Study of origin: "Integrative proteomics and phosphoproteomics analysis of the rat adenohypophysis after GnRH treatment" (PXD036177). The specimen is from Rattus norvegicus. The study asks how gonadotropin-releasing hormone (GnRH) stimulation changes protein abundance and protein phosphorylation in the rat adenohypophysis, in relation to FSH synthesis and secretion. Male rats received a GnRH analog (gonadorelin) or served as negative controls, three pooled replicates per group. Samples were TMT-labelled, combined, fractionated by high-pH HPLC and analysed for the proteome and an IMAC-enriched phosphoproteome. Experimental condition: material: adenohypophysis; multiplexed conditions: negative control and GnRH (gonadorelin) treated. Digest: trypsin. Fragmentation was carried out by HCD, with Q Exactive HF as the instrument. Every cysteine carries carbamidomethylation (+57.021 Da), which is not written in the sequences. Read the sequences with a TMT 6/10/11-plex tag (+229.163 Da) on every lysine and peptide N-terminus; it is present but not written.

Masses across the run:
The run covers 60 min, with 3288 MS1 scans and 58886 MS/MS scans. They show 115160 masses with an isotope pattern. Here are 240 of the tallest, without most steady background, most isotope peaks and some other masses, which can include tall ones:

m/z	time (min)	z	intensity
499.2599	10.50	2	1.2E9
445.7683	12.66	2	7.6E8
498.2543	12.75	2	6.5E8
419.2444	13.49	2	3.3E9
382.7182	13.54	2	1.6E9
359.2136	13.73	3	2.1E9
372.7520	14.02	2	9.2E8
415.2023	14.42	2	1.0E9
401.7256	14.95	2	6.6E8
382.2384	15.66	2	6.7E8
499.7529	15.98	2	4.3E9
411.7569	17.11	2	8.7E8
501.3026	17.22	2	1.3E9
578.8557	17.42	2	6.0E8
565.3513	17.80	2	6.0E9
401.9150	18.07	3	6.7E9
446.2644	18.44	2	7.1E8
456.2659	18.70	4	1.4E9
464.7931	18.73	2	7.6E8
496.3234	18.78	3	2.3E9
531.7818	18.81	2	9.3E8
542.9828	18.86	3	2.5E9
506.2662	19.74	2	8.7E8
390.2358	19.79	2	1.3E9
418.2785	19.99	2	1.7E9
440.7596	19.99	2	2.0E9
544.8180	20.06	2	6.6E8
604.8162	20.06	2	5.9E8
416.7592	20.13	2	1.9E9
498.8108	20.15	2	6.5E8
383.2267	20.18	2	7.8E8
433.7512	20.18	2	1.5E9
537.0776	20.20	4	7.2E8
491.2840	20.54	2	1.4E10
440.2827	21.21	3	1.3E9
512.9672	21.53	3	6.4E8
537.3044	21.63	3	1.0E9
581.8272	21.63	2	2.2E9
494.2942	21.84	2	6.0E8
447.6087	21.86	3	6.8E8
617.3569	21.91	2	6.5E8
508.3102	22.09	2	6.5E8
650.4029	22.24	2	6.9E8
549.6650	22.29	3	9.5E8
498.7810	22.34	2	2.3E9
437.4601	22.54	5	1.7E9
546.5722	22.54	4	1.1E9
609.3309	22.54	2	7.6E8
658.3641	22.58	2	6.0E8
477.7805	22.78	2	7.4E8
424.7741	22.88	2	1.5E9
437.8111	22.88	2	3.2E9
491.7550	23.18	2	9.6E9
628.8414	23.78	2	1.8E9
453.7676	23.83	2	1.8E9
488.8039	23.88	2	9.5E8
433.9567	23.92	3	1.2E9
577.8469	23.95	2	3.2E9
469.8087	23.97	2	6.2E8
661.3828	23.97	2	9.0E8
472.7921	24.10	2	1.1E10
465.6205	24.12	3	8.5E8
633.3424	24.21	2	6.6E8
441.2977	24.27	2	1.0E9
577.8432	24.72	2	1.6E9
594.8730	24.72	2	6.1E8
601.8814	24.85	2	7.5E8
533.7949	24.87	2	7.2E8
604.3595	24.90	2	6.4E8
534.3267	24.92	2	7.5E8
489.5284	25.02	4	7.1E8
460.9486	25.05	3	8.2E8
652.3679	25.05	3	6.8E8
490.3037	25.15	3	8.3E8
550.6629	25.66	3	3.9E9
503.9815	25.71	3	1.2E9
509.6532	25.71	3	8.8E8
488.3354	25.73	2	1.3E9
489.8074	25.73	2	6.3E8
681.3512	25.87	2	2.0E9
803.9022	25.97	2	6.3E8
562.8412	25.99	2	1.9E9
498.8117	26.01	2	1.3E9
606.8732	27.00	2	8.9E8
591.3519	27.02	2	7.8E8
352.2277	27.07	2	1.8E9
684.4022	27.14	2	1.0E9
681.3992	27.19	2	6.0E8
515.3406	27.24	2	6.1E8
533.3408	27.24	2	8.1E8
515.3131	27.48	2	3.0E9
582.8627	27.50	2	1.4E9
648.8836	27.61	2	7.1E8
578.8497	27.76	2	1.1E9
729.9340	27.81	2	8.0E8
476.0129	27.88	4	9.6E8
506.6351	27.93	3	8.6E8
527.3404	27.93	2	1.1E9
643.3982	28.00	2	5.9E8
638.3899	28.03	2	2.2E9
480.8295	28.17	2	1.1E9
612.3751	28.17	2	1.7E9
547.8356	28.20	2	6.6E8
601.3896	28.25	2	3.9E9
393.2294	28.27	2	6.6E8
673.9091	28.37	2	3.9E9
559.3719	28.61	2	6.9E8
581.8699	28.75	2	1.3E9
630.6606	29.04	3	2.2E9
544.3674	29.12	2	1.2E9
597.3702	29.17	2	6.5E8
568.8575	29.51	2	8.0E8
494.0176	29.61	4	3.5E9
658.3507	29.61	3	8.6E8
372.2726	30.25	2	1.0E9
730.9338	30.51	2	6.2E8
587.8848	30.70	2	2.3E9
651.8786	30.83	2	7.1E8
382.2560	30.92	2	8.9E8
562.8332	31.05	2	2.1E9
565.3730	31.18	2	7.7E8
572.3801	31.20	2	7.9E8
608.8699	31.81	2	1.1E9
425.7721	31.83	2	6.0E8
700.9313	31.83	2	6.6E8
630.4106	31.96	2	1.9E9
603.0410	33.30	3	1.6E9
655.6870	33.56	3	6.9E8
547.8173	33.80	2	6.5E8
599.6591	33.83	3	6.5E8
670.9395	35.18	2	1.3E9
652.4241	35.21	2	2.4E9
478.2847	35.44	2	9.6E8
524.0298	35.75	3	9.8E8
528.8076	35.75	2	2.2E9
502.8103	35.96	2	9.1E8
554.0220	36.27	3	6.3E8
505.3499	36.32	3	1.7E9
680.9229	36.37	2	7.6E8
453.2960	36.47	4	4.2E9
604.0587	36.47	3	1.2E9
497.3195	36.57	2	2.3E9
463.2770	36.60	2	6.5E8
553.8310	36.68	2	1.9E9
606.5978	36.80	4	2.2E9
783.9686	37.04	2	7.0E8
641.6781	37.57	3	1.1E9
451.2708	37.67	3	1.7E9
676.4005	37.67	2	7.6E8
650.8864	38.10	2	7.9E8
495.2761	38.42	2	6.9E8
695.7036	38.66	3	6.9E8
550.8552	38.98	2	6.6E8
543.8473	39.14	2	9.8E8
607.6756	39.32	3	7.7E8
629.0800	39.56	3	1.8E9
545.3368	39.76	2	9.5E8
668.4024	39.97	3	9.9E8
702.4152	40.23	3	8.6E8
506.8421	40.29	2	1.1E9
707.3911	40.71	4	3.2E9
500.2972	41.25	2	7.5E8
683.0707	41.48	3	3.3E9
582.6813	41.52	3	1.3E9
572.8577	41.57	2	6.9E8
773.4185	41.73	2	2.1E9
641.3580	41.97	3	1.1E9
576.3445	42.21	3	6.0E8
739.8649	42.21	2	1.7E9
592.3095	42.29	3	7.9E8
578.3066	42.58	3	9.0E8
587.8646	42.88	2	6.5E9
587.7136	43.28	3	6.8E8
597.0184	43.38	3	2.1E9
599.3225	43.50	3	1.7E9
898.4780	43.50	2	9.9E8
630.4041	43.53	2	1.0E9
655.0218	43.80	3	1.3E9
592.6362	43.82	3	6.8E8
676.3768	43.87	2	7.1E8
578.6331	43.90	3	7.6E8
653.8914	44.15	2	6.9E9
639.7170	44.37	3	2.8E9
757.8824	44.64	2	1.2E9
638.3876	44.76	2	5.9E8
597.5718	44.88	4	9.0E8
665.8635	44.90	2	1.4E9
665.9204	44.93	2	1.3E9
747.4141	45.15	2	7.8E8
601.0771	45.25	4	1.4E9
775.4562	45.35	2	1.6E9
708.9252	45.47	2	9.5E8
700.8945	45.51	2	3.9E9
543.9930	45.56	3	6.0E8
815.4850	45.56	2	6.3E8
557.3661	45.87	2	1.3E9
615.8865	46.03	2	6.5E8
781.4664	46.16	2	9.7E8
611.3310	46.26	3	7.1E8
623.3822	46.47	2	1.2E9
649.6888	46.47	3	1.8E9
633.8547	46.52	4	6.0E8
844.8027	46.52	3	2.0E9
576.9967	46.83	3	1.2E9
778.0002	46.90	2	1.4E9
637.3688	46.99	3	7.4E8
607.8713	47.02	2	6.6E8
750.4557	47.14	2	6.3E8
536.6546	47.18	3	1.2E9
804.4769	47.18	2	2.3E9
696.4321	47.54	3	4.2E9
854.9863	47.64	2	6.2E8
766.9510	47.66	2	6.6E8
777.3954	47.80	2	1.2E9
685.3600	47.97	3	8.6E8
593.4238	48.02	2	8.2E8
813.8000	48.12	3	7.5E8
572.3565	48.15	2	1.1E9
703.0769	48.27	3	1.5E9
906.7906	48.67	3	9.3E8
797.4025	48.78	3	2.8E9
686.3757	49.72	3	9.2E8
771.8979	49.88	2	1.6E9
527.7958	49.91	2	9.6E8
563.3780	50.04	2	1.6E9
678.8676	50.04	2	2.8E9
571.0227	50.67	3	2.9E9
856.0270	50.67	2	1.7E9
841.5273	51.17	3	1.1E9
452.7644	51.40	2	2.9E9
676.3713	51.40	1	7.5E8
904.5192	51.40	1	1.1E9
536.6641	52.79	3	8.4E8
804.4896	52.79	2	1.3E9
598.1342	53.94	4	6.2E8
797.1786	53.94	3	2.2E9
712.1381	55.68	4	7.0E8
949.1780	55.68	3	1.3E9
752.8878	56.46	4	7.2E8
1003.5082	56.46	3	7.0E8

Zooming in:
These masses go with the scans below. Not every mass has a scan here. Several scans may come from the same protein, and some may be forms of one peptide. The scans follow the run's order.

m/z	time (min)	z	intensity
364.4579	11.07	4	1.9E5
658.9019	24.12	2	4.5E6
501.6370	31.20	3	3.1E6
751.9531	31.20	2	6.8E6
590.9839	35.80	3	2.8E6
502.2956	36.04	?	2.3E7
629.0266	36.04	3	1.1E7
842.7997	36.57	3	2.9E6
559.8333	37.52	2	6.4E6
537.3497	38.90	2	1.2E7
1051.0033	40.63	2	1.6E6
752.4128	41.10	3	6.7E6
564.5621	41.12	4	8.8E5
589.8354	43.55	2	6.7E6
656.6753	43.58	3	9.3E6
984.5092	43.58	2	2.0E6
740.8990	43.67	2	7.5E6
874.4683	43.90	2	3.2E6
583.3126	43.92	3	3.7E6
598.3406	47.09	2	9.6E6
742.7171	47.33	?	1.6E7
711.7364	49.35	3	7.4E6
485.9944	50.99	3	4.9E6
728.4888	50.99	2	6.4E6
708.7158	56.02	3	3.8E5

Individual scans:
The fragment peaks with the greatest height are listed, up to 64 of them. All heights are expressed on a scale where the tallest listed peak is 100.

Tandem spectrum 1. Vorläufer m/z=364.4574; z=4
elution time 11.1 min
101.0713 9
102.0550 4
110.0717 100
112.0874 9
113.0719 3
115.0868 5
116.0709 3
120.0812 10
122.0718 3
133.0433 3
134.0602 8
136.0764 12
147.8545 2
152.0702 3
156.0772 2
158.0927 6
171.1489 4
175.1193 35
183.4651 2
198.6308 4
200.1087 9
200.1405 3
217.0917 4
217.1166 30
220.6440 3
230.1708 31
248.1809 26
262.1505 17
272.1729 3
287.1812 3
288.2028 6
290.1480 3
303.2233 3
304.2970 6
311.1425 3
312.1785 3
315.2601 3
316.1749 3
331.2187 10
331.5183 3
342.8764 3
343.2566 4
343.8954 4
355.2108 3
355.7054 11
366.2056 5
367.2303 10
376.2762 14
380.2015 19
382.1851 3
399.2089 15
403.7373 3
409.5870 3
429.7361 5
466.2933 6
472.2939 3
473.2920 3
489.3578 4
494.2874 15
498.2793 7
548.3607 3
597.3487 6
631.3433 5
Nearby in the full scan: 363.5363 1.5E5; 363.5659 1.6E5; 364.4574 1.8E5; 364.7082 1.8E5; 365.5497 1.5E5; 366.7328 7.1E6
Match: TYHQVVVHSR [99%]
Explained peaks: 101.0713 is imm. Q | 110.0717 is imm. H | 112.0874 is imm. R-NH3 | 136.0764 is imm. Y | 158.0927 is y1-NH3 | 175.1193 is y1 | 200.1087 is y3++ | 230.1708 is tag ion | 262.1505 is y2 | 303.2233 is a1 | 316.1749 is b3++ | 331.2187 is b1 | 380.2015 is b4++ | 382.1851 is y3-NH3 | 399.2089 is y3 | 403.7373 is y7-H2O++ | 429.7361 is b5++ | 466.2933 is a2 | 494.2874 is b2 | 498.2793 is y4 | 597.3487 is y5 | 631.3433 is b3

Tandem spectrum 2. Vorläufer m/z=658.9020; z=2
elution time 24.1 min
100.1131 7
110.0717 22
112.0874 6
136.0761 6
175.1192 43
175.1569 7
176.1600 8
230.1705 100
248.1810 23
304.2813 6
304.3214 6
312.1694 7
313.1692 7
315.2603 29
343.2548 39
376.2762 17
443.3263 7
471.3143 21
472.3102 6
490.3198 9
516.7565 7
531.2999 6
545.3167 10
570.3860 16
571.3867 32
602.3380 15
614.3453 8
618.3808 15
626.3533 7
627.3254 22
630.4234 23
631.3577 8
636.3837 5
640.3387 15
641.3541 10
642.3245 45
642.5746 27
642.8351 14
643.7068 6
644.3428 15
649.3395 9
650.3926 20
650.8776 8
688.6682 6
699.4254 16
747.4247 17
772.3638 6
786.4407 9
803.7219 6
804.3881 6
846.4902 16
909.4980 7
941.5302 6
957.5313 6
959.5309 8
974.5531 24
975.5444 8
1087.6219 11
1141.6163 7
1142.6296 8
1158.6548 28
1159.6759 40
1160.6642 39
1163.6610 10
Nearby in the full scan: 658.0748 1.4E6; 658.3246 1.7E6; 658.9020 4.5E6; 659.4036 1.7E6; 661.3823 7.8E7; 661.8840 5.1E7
Match: IQVEQNK [99%]
Explained peaks: 230.1705 is tag ion | 315.2603 is a1 | 343.2548 is b1 | 376.2762 is y1 | 471.3143 is b2 | 472.3102 is y2-H2O | 490.3198 is y2 | 570.3860 is b3 | 618.3808 is y3 | 650.3926 is precursor-NH3++ | 699.4254 is b4 | 747.4247 is y4 | 846.4902 is y5 | 941.5302 is b6 | 957.5313 is y6-NH3 | 974.5531 is y6

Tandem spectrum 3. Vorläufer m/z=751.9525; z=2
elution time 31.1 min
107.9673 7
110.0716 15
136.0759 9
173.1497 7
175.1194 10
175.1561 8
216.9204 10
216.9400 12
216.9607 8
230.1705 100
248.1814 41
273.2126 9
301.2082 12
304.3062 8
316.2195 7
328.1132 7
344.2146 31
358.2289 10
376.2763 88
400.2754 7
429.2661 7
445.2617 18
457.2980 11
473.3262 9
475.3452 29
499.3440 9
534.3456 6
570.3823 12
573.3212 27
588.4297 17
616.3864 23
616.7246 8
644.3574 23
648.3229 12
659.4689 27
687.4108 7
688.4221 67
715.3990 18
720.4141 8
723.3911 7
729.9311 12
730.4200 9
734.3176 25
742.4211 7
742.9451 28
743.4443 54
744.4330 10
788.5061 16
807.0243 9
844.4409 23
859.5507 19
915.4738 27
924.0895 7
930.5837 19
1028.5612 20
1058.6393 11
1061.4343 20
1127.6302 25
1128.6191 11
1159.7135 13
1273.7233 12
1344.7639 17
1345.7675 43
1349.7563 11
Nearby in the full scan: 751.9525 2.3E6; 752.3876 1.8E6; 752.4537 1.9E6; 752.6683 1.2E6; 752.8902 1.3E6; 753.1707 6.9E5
Match: NTQAAEALVK [99%]
Explained peaks: 230.1705 is tag ion | 316.2195 is a1 | 344.2146 is b1 | 376.2763 is y1 | 445.2617 is b2 | 475.3452 is y2 | 573.3212 is b3 | 588.4297 is y3 | 644.3574 is b4 | 659.4689 is y4 | 715.3990 is b5 | 742.9451 is precursor-H2O++ | 743.4443 is precursor-NH3++ | 788.5061 is y5 | 844.4409 is b6 | 859.5507 is y6 | 915.4738 is b7 | 930.5837 is y7 | 1028.5612 is b8 | 1058.6393 is y8 | 1127.6302 is b9

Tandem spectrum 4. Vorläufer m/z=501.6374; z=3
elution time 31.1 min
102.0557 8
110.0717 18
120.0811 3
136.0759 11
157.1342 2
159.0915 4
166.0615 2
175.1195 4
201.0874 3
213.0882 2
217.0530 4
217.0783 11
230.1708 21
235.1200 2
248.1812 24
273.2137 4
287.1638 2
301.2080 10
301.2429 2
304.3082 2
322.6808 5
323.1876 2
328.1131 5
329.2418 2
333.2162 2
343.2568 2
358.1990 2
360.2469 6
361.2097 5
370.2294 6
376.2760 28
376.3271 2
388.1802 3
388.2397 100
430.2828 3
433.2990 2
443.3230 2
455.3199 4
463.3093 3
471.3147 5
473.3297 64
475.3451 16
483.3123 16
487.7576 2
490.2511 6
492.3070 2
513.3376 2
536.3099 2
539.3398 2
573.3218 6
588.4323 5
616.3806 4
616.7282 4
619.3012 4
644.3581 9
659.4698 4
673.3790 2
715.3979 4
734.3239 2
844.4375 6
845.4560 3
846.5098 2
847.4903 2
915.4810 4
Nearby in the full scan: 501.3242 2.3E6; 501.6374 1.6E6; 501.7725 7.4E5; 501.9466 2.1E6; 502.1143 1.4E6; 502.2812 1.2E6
The same neutral mass as scan 3, in a different charge state and at about the same time. Recurring here: scan 3's b4, b5, b6, b7, y1, y2, y3 and y4.
Match: NTQAAEALVK [99%]
Explained peaks: 102.0557 is imm. E | 230.1708 is tag ion | 376.2760 is y1 | 430.2828 is y6++ | 475.3451 is y2 | 573.3218 is b3 | 588.4323 is y3 | 644.3581 is b4 | 659.4698 is y4 | 715.3979 is b5 | 844.4375 is b6 | 915.4810 is b7

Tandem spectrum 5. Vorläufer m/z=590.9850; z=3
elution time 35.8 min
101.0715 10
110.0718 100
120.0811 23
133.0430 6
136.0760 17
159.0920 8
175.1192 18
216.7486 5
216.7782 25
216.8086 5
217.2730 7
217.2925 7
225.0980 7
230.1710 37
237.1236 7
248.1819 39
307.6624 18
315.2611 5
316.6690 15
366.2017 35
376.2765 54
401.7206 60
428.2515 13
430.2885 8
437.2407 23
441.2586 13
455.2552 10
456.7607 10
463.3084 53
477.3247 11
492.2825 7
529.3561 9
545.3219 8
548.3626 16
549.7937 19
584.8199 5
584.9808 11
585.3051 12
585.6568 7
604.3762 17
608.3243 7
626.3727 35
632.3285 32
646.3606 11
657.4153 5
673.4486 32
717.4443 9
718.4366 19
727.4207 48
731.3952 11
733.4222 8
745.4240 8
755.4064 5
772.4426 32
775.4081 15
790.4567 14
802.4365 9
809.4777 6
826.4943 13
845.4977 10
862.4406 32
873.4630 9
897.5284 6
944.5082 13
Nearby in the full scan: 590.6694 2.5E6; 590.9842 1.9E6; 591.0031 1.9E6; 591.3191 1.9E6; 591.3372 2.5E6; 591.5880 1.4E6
Match: LSVQDHSTEALWR [99%]
Explained peaks: 101.0715 is imm. Q | 110.0718 is imm. H | 159.0920 is imm. W | 175.1192 is y1 | 230.1710 is tag ion | 315.2611 is a1 | 430.2885 is b2 | 455.2552 is b6++ | 529.3561 is b3 | 545.3219 is y4 | 584.9808 is precursor-H2O+++ | 585.3051 is precursor-NH3+++ | 657.4153 is b4 | 772.4426 is b5 | 775.4081 is y6 | 862.4406 is y7

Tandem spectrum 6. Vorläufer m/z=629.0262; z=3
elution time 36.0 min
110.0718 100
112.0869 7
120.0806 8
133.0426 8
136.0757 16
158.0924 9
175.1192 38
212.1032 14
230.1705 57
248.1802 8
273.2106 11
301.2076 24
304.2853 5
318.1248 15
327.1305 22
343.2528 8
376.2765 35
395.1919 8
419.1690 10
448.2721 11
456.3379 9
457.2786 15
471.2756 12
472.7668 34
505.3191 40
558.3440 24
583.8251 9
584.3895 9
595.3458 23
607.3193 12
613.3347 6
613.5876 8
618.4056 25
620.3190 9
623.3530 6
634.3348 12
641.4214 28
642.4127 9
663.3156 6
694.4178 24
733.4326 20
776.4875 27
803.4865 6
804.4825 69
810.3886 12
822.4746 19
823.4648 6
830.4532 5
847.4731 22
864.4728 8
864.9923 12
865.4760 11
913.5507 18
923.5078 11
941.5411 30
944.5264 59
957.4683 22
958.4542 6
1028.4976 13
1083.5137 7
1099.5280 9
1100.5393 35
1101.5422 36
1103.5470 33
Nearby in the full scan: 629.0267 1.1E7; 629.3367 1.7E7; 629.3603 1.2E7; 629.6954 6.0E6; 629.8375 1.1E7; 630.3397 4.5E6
Match: LLQGYHPNDIEK [99%]
Explained peaks: 110.0718 is imm. H | 136.0757 is imm. Y | 212.1032 is internal-PN | 230.1705 is tag ion | 327.1305 is internal-PND | 343.2528 is b1 | 376.2765 is y1 | 456.3379 is b2 | 471.2756 is b6++ | 472.7668 is y6++ | 505.3191 is y2 | 584.3895 is b3 | 618.4056 is y3 | 623.3530 is precursor-NH3+++ | 634.3348 is b9++ | 641.4214 is b4 | 733.4326 is y4 | 776.4875 is a5 | 804.4825 is b5 | 830.4532 is y5-NH3 | 847.4731 is y5 | 913.5507 is a6 | 941.5411 is b6 | 944.5264 is y6

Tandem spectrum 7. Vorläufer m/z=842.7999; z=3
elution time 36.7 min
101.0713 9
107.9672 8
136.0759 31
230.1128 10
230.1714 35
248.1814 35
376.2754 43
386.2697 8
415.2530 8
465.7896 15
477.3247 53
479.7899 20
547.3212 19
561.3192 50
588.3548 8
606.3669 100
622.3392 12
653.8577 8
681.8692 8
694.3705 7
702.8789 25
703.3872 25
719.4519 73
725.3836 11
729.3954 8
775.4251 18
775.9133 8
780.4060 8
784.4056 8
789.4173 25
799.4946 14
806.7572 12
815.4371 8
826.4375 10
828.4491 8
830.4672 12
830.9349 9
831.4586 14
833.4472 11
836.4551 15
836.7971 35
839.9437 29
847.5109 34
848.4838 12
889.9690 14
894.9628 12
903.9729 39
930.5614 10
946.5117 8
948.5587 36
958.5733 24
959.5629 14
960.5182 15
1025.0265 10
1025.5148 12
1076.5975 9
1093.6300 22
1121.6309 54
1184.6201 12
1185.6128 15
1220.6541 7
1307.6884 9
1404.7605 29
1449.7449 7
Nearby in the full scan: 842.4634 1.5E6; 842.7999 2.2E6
Match: RFPASGLYPSGSQTQIETK with an M+1 precursor [99%]
Explained peaks: 101.0713 is imm. Q | 136.0759 is imm. Y | 230.1128 is internal-QT | 230.1714 is tag ion | 376.2754 is y1 | 386.2697 is b1 | 415.2530 is y5-H2O++ | 477.3247 is y2 | 479.7899 is b7++ | 561.3192 is b8++ | 588.3548 is y3-H2O | 606.3669 is y3 | 681.8692 is b11++ | 694.3705 is y11-NH3++ | 702.8789 is y11++ | 703.3872 is y11++ isotope | 719.4519 is y4 | 725.3836 is b12++ | 775.9133 is y12-NH3++ | 780.4060 is b13-H2O++ | 784.4056 is y12++ | 789.4173 is b13++ | 828.4491 is b6-NH3 | 830.4672 is y5-NH3 | 830.9349 is b14-H2O++ | 836.4551 is precursor-H2O+++ | 836.7971 is precursor-NH3+++ | 839.9437 is b14++ | 847.5109 is y5 | 894.9628 is b15-H2O++ | 903.9729 is b15++ | 930.5614 is y6-H2O | 948.5587 is y6 | 958.5733 is b7 | 960.5182 is b16++ | 1025.0265 is b17++ | 1076.5975 is y7 | 1093.6300 is a8 | 1121.6309 is b8 | 1220.6541 is y9 | 1307.6884 is y10 | 1404.7605 is y11 | 1449.7449 is b12

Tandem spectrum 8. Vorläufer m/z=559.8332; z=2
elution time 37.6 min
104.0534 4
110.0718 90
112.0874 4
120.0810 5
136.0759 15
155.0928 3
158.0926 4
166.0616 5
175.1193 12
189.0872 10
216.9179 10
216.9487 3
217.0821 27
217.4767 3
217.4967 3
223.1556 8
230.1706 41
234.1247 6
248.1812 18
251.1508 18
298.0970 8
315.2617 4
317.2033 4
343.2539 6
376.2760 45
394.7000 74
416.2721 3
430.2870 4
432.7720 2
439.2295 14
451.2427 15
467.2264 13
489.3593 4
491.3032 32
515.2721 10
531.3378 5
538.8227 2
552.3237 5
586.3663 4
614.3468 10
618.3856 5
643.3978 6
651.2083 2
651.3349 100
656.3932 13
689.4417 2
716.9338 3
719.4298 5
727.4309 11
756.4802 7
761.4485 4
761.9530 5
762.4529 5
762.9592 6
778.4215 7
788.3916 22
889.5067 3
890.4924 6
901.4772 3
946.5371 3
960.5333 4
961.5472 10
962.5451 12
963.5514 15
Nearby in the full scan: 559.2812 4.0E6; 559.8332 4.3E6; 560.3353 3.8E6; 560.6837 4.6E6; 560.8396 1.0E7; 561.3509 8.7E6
Match: SVVAGLMGR [90%]
Explained peaks: 104.0534 is imm. M | 112.0874 is imm. R-NH3 | 158.0926 is y1-NH3 | 175.1193 is y1 | 230.1706 is tag ion | 317.2033 is b1 | 416.2721 is b2 | 643.3978 is b5 | 756.4802 is b6

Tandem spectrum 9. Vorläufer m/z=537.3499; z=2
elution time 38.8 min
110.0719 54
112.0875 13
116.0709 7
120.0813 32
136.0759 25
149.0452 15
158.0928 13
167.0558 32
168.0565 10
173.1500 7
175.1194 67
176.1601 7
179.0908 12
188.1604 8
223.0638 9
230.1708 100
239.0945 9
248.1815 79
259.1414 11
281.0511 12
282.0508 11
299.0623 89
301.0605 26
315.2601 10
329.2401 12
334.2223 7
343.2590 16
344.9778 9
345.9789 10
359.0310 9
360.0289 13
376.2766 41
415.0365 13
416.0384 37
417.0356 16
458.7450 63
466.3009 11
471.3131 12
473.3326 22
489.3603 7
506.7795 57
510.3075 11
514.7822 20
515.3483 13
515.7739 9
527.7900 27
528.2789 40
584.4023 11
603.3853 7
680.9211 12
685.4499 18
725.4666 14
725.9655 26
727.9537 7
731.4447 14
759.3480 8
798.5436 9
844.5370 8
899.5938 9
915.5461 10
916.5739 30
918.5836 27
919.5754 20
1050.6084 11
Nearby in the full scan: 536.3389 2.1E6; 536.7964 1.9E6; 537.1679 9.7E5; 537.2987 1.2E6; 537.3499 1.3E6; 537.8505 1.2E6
Match: LQITLTR [80%]; alternatively something else [20%]
Explained peaks: 112.0875 is imm. R-NH3 | 158.0928 is y1-NH3 | 175.1194 is y1 | 230.1708 is tag ion | 259.1414 is y2-NH3 | 315.2601 is a1 | 343.2590 is b1 | 471.3131 is b2 | 584.4023 is b3 | 603.3853 is y5 | 685.4499 is b4 | 731.4447 is y6 | 798.5436 is b5 | 899.5938 is b6

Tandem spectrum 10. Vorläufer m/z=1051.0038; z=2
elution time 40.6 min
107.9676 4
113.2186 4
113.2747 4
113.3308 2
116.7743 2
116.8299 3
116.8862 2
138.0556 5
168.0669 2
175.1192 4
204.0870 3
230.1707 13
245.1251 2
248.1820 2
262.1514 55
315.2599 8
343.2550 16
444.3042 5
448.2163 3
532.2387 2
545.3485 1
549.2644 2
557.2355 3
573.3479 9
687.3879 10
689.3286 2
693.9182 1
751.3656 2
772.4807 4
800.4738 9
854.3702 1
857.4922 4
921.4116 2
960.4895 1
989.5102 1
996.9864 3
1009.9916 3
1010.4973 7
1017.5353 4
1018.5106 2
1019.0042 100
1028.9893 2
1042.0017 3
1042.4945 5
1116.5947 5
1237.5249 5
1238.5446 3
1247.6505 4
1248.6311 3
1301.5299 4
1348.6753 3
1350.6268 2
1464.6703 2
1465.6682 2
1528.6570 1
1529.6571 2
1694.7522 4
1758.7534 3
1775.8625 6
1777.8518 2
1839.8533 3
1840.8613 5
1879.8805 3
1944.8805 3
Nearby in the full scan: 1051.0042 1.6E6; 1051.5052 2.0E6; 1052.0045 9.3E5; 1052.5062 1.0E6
Match: ITENIGCVMTGM(ox)TADSR [99%]
Explained peaks: 175.1192 is y1 | 230.1707 is tag ion | 245.1251 is y2-NH3 | 262.1514 is y2 | 315.2599 is a1 | 343.2550 is b1 | 444.3042 is b2 | 448.2163 is y4 | 532.2387 is y5-NH3 | 545.3485 is a3 | 549.2644 is y5 | 573.3479 is b3 | 687.3879 is b4 | 772.4807 is a5 | 800.4738 is b5 | 854.3702 is y8 | 857.4922 is b6 | 921.4116 is y9-CH4SO | 1017.5353 is b7 | 1019.0042 is precursor-CH4SO++ | 1042.0017 is precursor-H2O++ | 1042.4945 is precursor-NH3++ | 1116.5947 is b8 | 1237.5249 is y12-CH4SO | 1301.5299 is y12 | 1348.6753 is b10 | 1464.6703 is y14-CH4SO | 1465.6682 is y14-CH4SO isotope | 1528.6570 is y14 | 1529.6571 is y14 isotope | 1694.7522 is y16-CH4SO | 1758.7534 is y16 | 1775.8625 is b15-CH4SO | 1839.8533 is b15 | 1840.8613 is b15 isotope

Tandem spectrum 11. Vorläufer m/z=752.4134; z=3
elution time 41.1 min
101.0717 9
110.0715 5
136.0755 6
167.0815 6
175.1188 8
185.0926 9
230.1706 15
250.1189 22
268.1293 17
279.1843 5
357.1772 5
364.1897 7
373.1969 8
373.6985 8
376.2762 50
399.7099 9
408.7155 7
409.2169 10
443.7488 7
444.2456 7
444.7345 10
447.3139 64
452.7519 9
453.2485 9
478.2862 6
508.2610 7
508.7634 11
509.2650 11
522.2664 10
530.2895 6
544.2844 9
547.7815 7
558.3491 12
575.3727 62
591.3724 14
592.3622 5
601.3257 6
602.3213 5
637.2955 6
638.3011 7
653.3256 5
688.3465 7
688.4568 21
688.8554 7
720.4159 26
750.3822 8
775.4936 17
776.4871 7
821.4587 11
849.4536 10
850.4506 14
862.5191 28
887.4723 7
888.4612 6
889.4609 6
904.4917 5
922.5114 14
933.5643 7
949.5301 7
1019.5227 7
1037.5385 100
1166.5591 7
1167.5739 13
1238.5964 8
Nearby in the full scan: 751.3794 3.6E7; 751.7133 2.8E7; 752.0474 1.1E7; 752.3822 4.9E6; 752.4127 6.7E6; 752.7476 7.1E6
Match: TFIETTDPSTASSLQAK [99%]
Explained peaks: 101.0717 is imm. Q | 167.0815 is internal-PS-H2O | 185.0926 is internal-PS | 230.1706 is tag ion | 357.1772 is internal-PSTA | 376.2762 is y1 | 447.3139 is y2 | 478.2862 is b2 | 558.3491 is y3-NH3 | 575.3727 is y3 | 591.3724 is b3 | 688.4568 is y4 | 720.4159 is b4 | 775.4936 is y5 | 821.4587 is b5 | 862.5191 is y6 | 904.4917 is b6-H2O | 922.5114 is b6 | 933.5643 is y7 | 1019.5227 is b7-H2O | 1037.5385 is b7
Probably mixed in: YHAGSAAQAGCVVLDEAFR [z=3] - 175.1188 is y1 | 522.2664 is y4 | 530.2895 is b2 | 637.2955 is y5 | 750.3822 is y6 | 849.4536 is y7

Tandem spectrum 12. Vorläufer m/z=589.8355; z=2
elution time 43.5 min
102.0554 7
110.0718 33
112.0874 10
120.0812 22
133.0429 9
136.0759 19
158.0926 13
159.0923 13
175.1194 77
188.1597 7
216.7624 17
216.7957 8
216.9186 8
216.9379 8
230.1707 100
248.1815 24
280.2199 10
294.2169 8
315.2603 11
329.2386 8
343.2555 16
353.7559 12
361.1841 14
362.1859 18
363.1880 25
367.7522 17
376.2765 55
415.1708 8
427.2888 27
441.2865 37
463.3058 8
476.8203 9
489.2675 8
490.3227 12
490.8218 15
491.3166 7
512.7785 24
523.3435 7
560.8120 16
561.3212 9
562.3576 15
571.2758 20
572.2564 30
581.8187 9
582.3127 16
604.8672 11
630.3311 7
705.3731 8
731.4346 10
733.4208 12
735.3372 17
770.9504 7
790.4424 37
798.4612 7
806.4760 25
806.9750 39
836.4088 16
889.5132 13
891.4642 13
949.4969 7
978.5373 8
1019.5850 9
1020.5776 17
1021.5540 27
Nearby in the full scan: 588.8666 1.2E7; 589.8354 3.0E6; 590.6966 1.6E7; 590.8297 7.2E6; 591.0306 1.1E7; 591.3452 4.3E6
Match: LMSLGCIR [99%]
Explained peaks: 112.0874 is imm. R-NH3 | 133.0429 is imm. C(cam) | 158.0926 is y1-NH3 | 175.1194 is y1 | 230.1707 is tag ion | 315.2603 is a1 | 343.2555 is b1 | 705.3731 is y6 | 731.4346 is b5 | 836.4088 is y7 | 891.4642 is b6

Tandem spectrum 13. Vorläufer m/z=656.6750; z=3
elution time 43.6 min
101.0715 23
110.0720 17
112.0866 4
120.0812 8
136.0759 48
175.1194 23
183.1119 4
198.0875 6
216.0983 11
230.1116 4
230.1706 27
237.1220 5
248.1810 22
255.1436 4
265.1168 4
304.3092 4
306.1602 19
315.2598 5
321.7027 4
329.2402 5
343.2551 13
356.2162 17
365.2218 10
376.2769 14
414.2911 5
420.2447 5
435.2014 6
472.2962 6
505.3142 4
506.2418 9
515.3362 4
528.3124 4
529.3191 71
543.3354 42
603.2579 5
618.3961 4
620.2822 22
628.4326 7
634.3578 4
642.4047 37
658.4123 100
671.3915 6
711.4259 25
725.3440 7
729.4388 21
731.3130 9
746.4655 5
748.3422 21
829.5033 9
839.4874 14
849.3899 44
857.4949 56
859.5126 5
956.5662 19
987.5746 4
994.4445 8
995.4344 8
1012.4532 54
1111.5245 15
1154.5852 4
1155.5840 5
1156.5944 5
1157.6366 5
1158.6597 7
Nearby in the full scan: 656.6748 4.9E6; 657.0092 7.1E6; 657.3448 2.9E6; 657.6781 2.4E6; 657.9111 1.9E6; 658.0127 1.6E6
Match: IADISQVYTQNAEMR [99%]
Explained peaks: 101.0715 is imm. Q | 112.0866 is imm. R-NH3 | 136.0759 is imm. Y | 175.1194 is y1 | 198.0875 is internal-SQ-H2O | 216.0983 is internal-SQ | 230.1706 is tag ion | 237.1220 is internal-YT-CO | 265.1168 is internal-YT | 306.1602 is y2 | 315.2598 is a1 | 343.2551 is b1 | 414.2911 is b2 | 435.2014 is y3 | 506.2418 is y4 | 529.3191 is b3 | 603.2579 is y5-NH3 | 620.2822 is y5 | 642.4047 is b4 | 711.4259 is b5-H2O | 729.4388 is b5 | 731.3130 is y6-NH3 | 748.3422 is y6 | 829.5033 is a6 | 839.4874 is b6-H2O | 849.3899 is y7 | 857.4949 is b6 | 956.5662 is b7 | 994.4445 is y8-H2O | 995.4344 is y8-NH3 | 1012.4532 is y8 | 1111.5245 is y9

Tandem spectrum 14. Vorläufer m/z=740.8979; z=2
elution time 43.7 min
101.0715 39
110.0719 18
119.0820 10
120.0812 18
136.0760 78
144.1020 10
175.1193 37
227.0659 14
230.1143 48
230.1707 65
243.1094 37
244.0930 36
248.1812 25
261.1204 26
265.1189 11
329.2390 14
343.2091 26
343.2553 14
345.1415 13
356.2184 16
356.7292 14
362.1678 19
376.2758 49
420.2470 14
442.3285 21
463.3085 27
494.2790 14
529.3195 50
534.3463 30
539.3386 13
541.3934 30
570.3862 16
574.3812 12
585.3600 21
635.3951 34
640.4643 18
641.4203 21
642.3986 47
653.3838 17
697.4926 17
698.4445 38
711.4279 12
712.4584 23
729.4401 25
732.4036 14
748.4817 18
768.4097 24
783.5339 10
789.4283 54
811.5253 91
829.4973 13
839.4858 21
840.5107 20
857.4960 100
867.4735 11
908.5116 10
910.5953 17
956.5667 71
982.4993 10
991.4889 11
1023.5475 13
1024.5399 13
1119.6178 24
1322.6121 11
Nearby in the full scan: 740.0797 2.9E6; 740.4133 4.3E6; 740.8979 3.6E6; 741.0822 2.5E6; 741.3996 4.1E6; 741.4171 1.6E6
Relative to scan 13, the neutral mass is about 487.22 Da lighter. Shared peaks include scan 13's b1, b3, b4, b5, b6 and b7. Moved by the same mass: that scan's y6 to 261.1204 (y2 here), y7 to 362.1678 (y3 here).
Match: IADISQVYTQN [99%]
Explained peaks: 101.0715 is imm. Q | 136.0760 is imm. Y | 230.1707 is tag ion | 243.1094 is y2-H2O | 244.0930 is y2-NH3 | 261.1204 is y2 | 343.2553 is b1 | 345.1415 is y3-NH3 | 362.1678 is y3 | 529.3195 is b3 | 642.3986 is b4 | 711.4279 is b5-H2O | 729.4401 is b5 | 829.4973 is a6 | 839.4858 is b6-H2O | 857.4960 is b6 | 956.5667 is b7 | 1119.6178 is b8

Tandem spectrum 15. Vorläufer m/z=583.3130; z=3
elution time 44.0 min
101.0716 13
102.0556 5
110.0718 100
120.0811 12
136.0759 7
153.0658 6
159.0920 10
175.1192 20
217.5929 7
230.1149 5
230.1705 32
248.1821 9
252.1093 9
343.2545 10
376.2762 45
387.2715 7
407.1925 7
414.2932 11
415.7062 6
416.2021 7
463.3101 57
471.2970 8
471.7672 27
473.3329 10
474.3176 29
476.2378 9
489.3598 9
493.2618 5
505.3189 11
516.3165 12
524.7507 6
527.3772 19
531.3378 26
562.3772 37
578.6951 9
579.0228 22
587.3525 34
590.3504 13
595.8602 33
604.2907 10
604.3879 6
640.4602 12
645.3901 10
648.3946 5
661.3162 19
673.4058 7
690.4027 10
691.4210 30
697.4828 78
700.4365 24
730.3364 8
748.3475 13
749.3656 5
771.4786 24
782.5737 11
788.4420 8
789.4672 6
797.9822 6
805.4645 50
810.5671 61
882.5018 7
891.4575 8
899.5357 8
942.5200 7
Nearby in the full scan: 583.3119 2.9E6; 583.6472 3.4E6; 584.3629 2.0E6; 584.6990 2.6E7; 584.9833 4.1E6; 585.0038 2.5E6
Match: DMQGSTQALAEIVR [99%]
Explained peaks: 101.0716 is imm. Q | 102.0556 is imm. E | 175.1192 is y1 | 230.1705 is tag ion | 387.2715 is y3 | 476.2378 is b2 | 516.3165 is y4 | 587.3525 is y5 | 604.2907 is b3 | 661.3162 is b4 | 700.4365 is y6 | 730.3364 is b5-H2O | 748.3475 is b5 | 771.4786 is y7 | 882.5018 is y8-NH3 | 899.5357 is y8

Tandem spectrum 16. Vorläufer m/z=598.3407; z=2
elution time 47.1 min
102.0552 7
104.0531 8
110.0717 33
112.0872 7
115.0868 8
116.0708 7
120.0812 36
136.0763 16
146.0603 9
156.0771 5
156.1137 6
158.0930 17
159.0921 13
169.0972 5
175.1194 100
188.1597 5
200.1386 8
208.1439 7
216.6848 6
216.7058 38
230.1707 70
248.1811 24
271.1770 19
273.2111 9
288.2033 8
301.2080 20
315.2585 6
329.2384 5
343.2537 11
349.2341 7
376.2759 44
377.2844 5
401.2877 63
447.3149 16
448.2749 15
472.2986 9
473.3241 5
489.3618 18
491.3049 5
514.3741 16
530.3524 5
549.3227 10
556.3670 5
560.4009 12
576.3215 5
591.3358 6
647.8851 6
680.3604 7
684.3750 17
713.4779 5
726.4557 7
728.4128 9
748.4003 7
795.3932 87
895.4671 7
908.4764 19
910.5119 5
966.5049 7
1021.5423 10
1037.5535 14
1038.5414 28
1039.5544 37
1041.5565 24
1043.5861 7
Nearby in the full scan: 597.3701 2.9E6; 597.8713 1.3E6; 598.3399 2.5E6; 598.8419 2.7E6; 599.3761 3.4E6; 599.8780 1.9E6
Match: AFTMDILR [99%]
Explained peaks: 104.0531 is imm. M | 112.0872 is imm. R-NH3 | 120.0812 is imm. F | 158.0930 is y1-NH3 | 175.1194 is y1 | 230.1707 is tag ion | 271.1770 is y2-NH3 | 273.2111 is a1 | 288.2033 is y2 | 301.2080 is b1 | 401.2877 is y3 | 448.2749 is b2 | 549.3227 is b3 | 680.3604 is b4 | 748.4003 is y6 | 795.3932 is b5 | 895.4671 is y7 | 908.4764 is b6

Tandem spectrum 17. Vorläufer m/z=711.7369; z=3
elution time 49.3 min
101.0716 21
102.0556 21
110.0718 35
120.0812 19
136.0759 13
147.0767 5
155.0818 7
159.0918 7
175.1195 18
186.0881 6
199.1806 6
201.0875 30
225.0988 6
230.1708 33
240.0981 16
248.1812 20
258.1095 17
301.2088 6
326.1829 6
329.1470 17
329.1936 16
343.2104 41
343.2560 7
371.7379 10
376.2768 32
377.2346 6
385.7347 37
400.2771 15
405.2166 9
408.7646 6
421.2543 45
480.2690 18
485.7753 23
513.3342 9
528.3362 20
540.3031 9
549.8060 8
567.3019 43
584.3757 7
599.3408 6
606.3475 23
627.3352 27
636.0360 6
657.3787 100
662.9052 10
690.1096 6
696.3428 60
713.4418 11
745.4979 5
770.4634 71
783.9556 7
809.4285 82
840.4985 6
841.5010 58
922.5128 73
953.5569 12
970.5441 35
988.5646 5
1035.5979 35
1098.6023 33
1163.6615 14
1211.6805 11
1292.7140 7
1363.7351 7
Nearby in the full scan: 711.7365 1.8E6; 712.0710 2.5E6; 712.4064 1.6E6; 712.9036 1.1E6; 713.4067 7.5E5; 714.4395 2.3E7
Match: AVQEIAEQLLLESHPAR [99%]
Explained peaks: 101.0716 is imm. Q | 102.0556 is imm. E | 110.0718 is imm. H | 175.1195 is y1 | 201.0875 is internal-AE | 225.0988 is internal-SH | 230.1708 is tag ion | 240.0981 is internal-QE-H2O | 258.1095 is internal-QE | 301.2088 is b1 | 326.1829 is y3-NH3 | 329.1470 is internal-AEQ | 343.2104 is y3 | 400.2771 is b2 | 405.2166 is y7++ | 480.2690 is y4 | 528.3362 is b3 | 567.3019 is y5 | 657.3787 is b4 | 696.3428 is y6 | 770.4634 is b5 | 809.4285 is y7 | 841.5010 is b6 | 922.5128 is y8 | 970.5441 is b7 | 1035.5979 is y9 | 1098.6023 is b8 | 1163.6615 is y10 | 1211.6805 is b9 | 1363.7351 is y12

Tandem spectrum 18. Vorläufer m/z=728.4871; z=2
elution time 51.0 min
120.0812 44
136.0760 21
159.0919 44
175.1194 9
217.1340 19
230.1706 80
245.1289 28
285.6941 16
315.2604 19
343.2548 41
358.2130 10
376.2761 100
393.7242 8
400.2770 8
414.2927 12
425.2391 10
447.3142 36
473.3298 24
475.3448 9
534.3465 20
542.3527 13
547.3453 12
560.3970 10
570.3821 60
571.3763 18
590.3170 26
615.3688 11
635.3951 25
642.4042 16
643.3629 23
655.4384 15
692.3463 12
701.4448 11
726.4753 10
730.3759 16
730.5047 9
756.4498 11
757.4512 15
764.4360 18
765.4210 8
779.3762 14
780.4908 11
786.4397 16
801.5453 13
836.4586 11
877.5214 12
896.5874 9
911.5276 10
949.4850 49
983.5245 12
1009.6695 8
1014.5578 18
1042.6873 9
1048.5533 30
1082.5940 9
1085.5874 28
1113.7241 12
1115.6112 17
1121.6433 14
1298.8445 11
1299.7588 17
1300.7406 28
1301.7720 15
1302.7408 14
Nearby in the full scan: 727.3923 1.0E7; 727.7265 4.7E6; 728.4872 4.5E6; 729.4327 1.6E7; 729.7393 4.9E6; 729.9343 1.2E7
Match: LAGALAGLIAK [99%]
Explained peaks: 230.1706 is tag ion | 315.2604 is a1 | 343.2548 is b1 | 376.2761 is y1 | 414.2927 is b2 | 447.3142 is y2 | 542.3527 is b4 | 560.3970 is y3 | 655.4384 is b5 | 726.4753 is b6 | 730.5047 is y5 | 801.5453 is y6 | 896.5874 is b8 | 1009.6695 is b9 | 1042.6873 is y9 | 1113.7241 is y10
Probably mixed in: LGFMSAFVK [z=2] - 400.2770 is b2 | 475.3448 is y2 | 547.3453 is b3 | 765.4210 is b5 | 780.4908 is y5 | 836.4586 is b6 | 911.5276 is y6 | 983.5245 is b7 | 1082.5940 is b8 | 1115.6112 is y8

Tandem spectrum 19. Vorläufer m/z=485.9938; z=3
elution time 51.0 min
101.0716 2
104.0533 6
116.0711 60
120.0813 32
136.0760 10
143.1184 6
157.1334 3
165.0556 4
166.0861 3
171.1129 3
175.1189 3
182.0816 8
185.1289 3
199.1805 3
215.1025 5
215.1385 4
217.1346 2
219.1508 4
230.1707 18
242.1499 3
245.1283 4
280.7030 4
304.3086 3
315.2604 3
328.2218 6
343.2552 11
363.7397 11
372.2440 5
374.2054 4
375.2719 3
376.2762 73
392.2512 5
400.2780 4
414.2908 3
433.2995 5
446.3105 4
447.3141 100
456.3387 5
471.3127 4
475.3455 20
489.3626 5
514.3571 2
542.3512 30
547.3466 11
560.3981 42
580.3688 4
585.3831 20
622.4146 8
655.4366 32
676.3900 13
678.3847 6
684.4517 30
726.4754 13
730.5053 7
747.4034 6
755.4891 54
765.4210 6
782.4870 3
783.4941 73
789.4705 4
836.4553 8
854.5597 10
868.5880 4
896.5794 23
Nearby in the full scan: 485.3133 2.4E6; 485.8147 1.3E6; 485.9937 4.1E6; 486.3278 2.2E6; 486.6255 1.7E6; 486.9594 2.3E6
Same neutral mass as scan 18, at another charge and at about the same time. The peaks in common include scan 18's b4, b5, b6, b8, y1, y2, y3 and y5.
Match: LAGALAGLIAK [99%]
Explained peaks: 143.1184 is internal-GL-CO | 157.1334 is internal-AL-CO | 171.1129 is internal-GL | 185.1289 is internal-AL | 230.1707 is tag ion | 242.1499 is internal-GAL | 280.7030 is y3++ | 315.2604 is a1 | 343.2552 is b1 | 376.2762 is y1 | 414.2908 is b2 | 447.3141 is y2 | 471.3127 is b3 | 514.3571 is a4 | 542.3512 is b4 | 560.3981 is y3 | 655.4366 is b5 | 726.4754 is b6 | 730.5053 is y5 | 783.4941 is b7 | 868.5880 is a8 | 896.5794 is b8
Probably mixed in: LGFMSAFVK [z=3] - 400.2780 is b2 | 475.3455 is y2 | 547.3466 is b3 | 622.4146 is y3 | 678.3847 is b4 | 765.4210 is b5 | 836.4553 is b6

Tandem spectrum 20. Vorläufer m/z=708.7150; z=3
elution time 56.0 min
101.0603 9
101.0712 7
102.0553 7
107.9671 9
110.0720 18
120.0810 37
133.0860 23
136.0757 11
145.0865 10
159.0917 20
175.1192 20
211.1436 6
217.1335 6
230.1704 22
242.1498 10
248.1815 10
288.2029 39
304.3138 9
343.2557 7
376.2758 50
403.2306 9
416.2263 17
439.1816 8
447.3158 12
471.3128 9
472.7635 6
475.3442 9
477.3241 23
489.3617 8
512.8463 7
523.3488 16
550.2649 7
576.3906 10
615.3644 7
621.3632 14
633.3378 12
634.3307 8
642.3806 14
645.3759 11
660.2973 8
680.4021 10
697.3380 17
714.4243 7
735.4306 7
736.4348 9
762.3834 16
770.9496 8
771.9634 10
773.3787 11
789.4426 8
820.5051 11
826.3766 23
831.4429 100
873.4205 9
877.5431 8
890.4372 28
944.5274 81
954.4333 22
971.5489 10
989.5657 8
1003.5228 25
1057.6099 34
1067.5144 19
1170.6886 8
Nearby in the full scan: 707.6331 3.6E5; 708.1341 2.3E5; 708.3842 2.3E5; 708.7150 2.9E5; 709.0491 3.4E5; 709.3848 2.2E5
Match: IQSSADLIIQEFM(ox)DLR [99%]
Explained peaks: 101.0712 is imm. Q | 102.0553 is imm. E | 120.0810 is imm. F | 175.1192 is y1 | 230.1704 is tag ion | 242.1498 is internal-IQ | 288.2029 is y2 | 343.2557 is b1 | 403.2306 is y3 | 471.3128 is b2 | 550.2649 is y4 | 633.3378 is y5-CH4SO | 645.3759 is b4 | 697.3380 is y5 | 762.3834 is y6-CH4SO | 826.3766 is y6 | 831.4429 is b6 | 890.4372 is y7-CH4SO | 944.5274 is b7 | 954.4333 is y7 | 1003.5228 is y8-CH4SO | 1057.6099 is b8 | 1067.5144 is y8 | 1170.6886 is b9

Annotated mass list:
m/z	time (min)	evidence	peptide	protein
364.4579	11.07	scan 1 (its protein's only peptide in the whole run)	TYHQVVVHSR	Zfp536 (rests on one peptide)
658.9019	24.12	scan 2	IQVEQNK	Dst
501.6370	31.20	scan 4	NTQAAEALVK	Dst
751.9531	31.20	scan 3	NTQAAEALVK	Dst
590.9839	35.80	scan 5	LSVQDHSTEALWR	Dst
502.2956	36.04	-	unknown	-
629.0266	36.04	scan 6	LLQGYHPNDIEK	Dst
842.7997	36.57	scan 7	RFPASGLYPSGSQTQIETK with an M+1 precursor	Dst
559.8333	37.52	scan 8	SVVAGLMGR	Dst
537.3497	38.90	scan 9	LQITLTR (uncertain)	Dst, if the peptide is right
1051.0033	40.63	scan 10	ITENIGCVMTGM(ox)TADSR	Psma6
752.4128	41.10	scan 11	TFIETTDPSTASSLQAK	Dst
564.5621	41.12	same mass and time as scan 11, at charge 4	TFIETTDPSTASSLQAK	Dst
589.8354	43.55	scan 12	LMSLGCIR	Dst
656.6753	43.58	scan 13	IADISQVYTQNAEMR	Psma6
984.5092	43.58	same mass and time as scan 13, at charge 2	IADISQVYTQNAEMR	Psma6
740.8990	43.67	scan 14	IADISQVYTQN	Psma6
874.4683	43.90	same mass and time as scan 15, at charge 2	DMQGSTQALAEIVR	Dst
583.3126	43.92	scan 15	DMQGSTQALAEIVR	Dst
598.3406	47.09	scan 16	AFTMDILR	Dst
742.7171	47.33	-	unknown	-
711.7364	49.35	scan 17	AVQEIAEQLLLESHPAR	Dst
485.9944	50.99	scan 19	LAGALAGLIAK	Dst
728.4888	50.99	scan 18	LAGALAGLIAK	Dst
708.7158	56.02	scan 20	IQSSADLIIQEFM(ox)DLR	Dst

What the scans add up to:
- Scans 2, 3, 4, 5, 6, 7, 8, 11, 12, 15, 16, 17, 18, 19 and 20: 13 peptides of Dystonin (Dst, A0A8I5ZQD4). These scans cover residues 527-538, 935-951, 1039-1047, 1357-1366, 1566-1581, 3780-3793, 4316-4332, 4646-4652, 5729-5741, 5944-5951, 5966-5973, 7119-7129 and 7216-7234 of its 7701 residues. Scan 9 may belong here too.
- Scans 10, 13 and 14: 3 peptides of Proteasome subunit alpha type-6 (Psma6, P60901). These scans cover residues 72-88 and 118-132 of its 246 residues.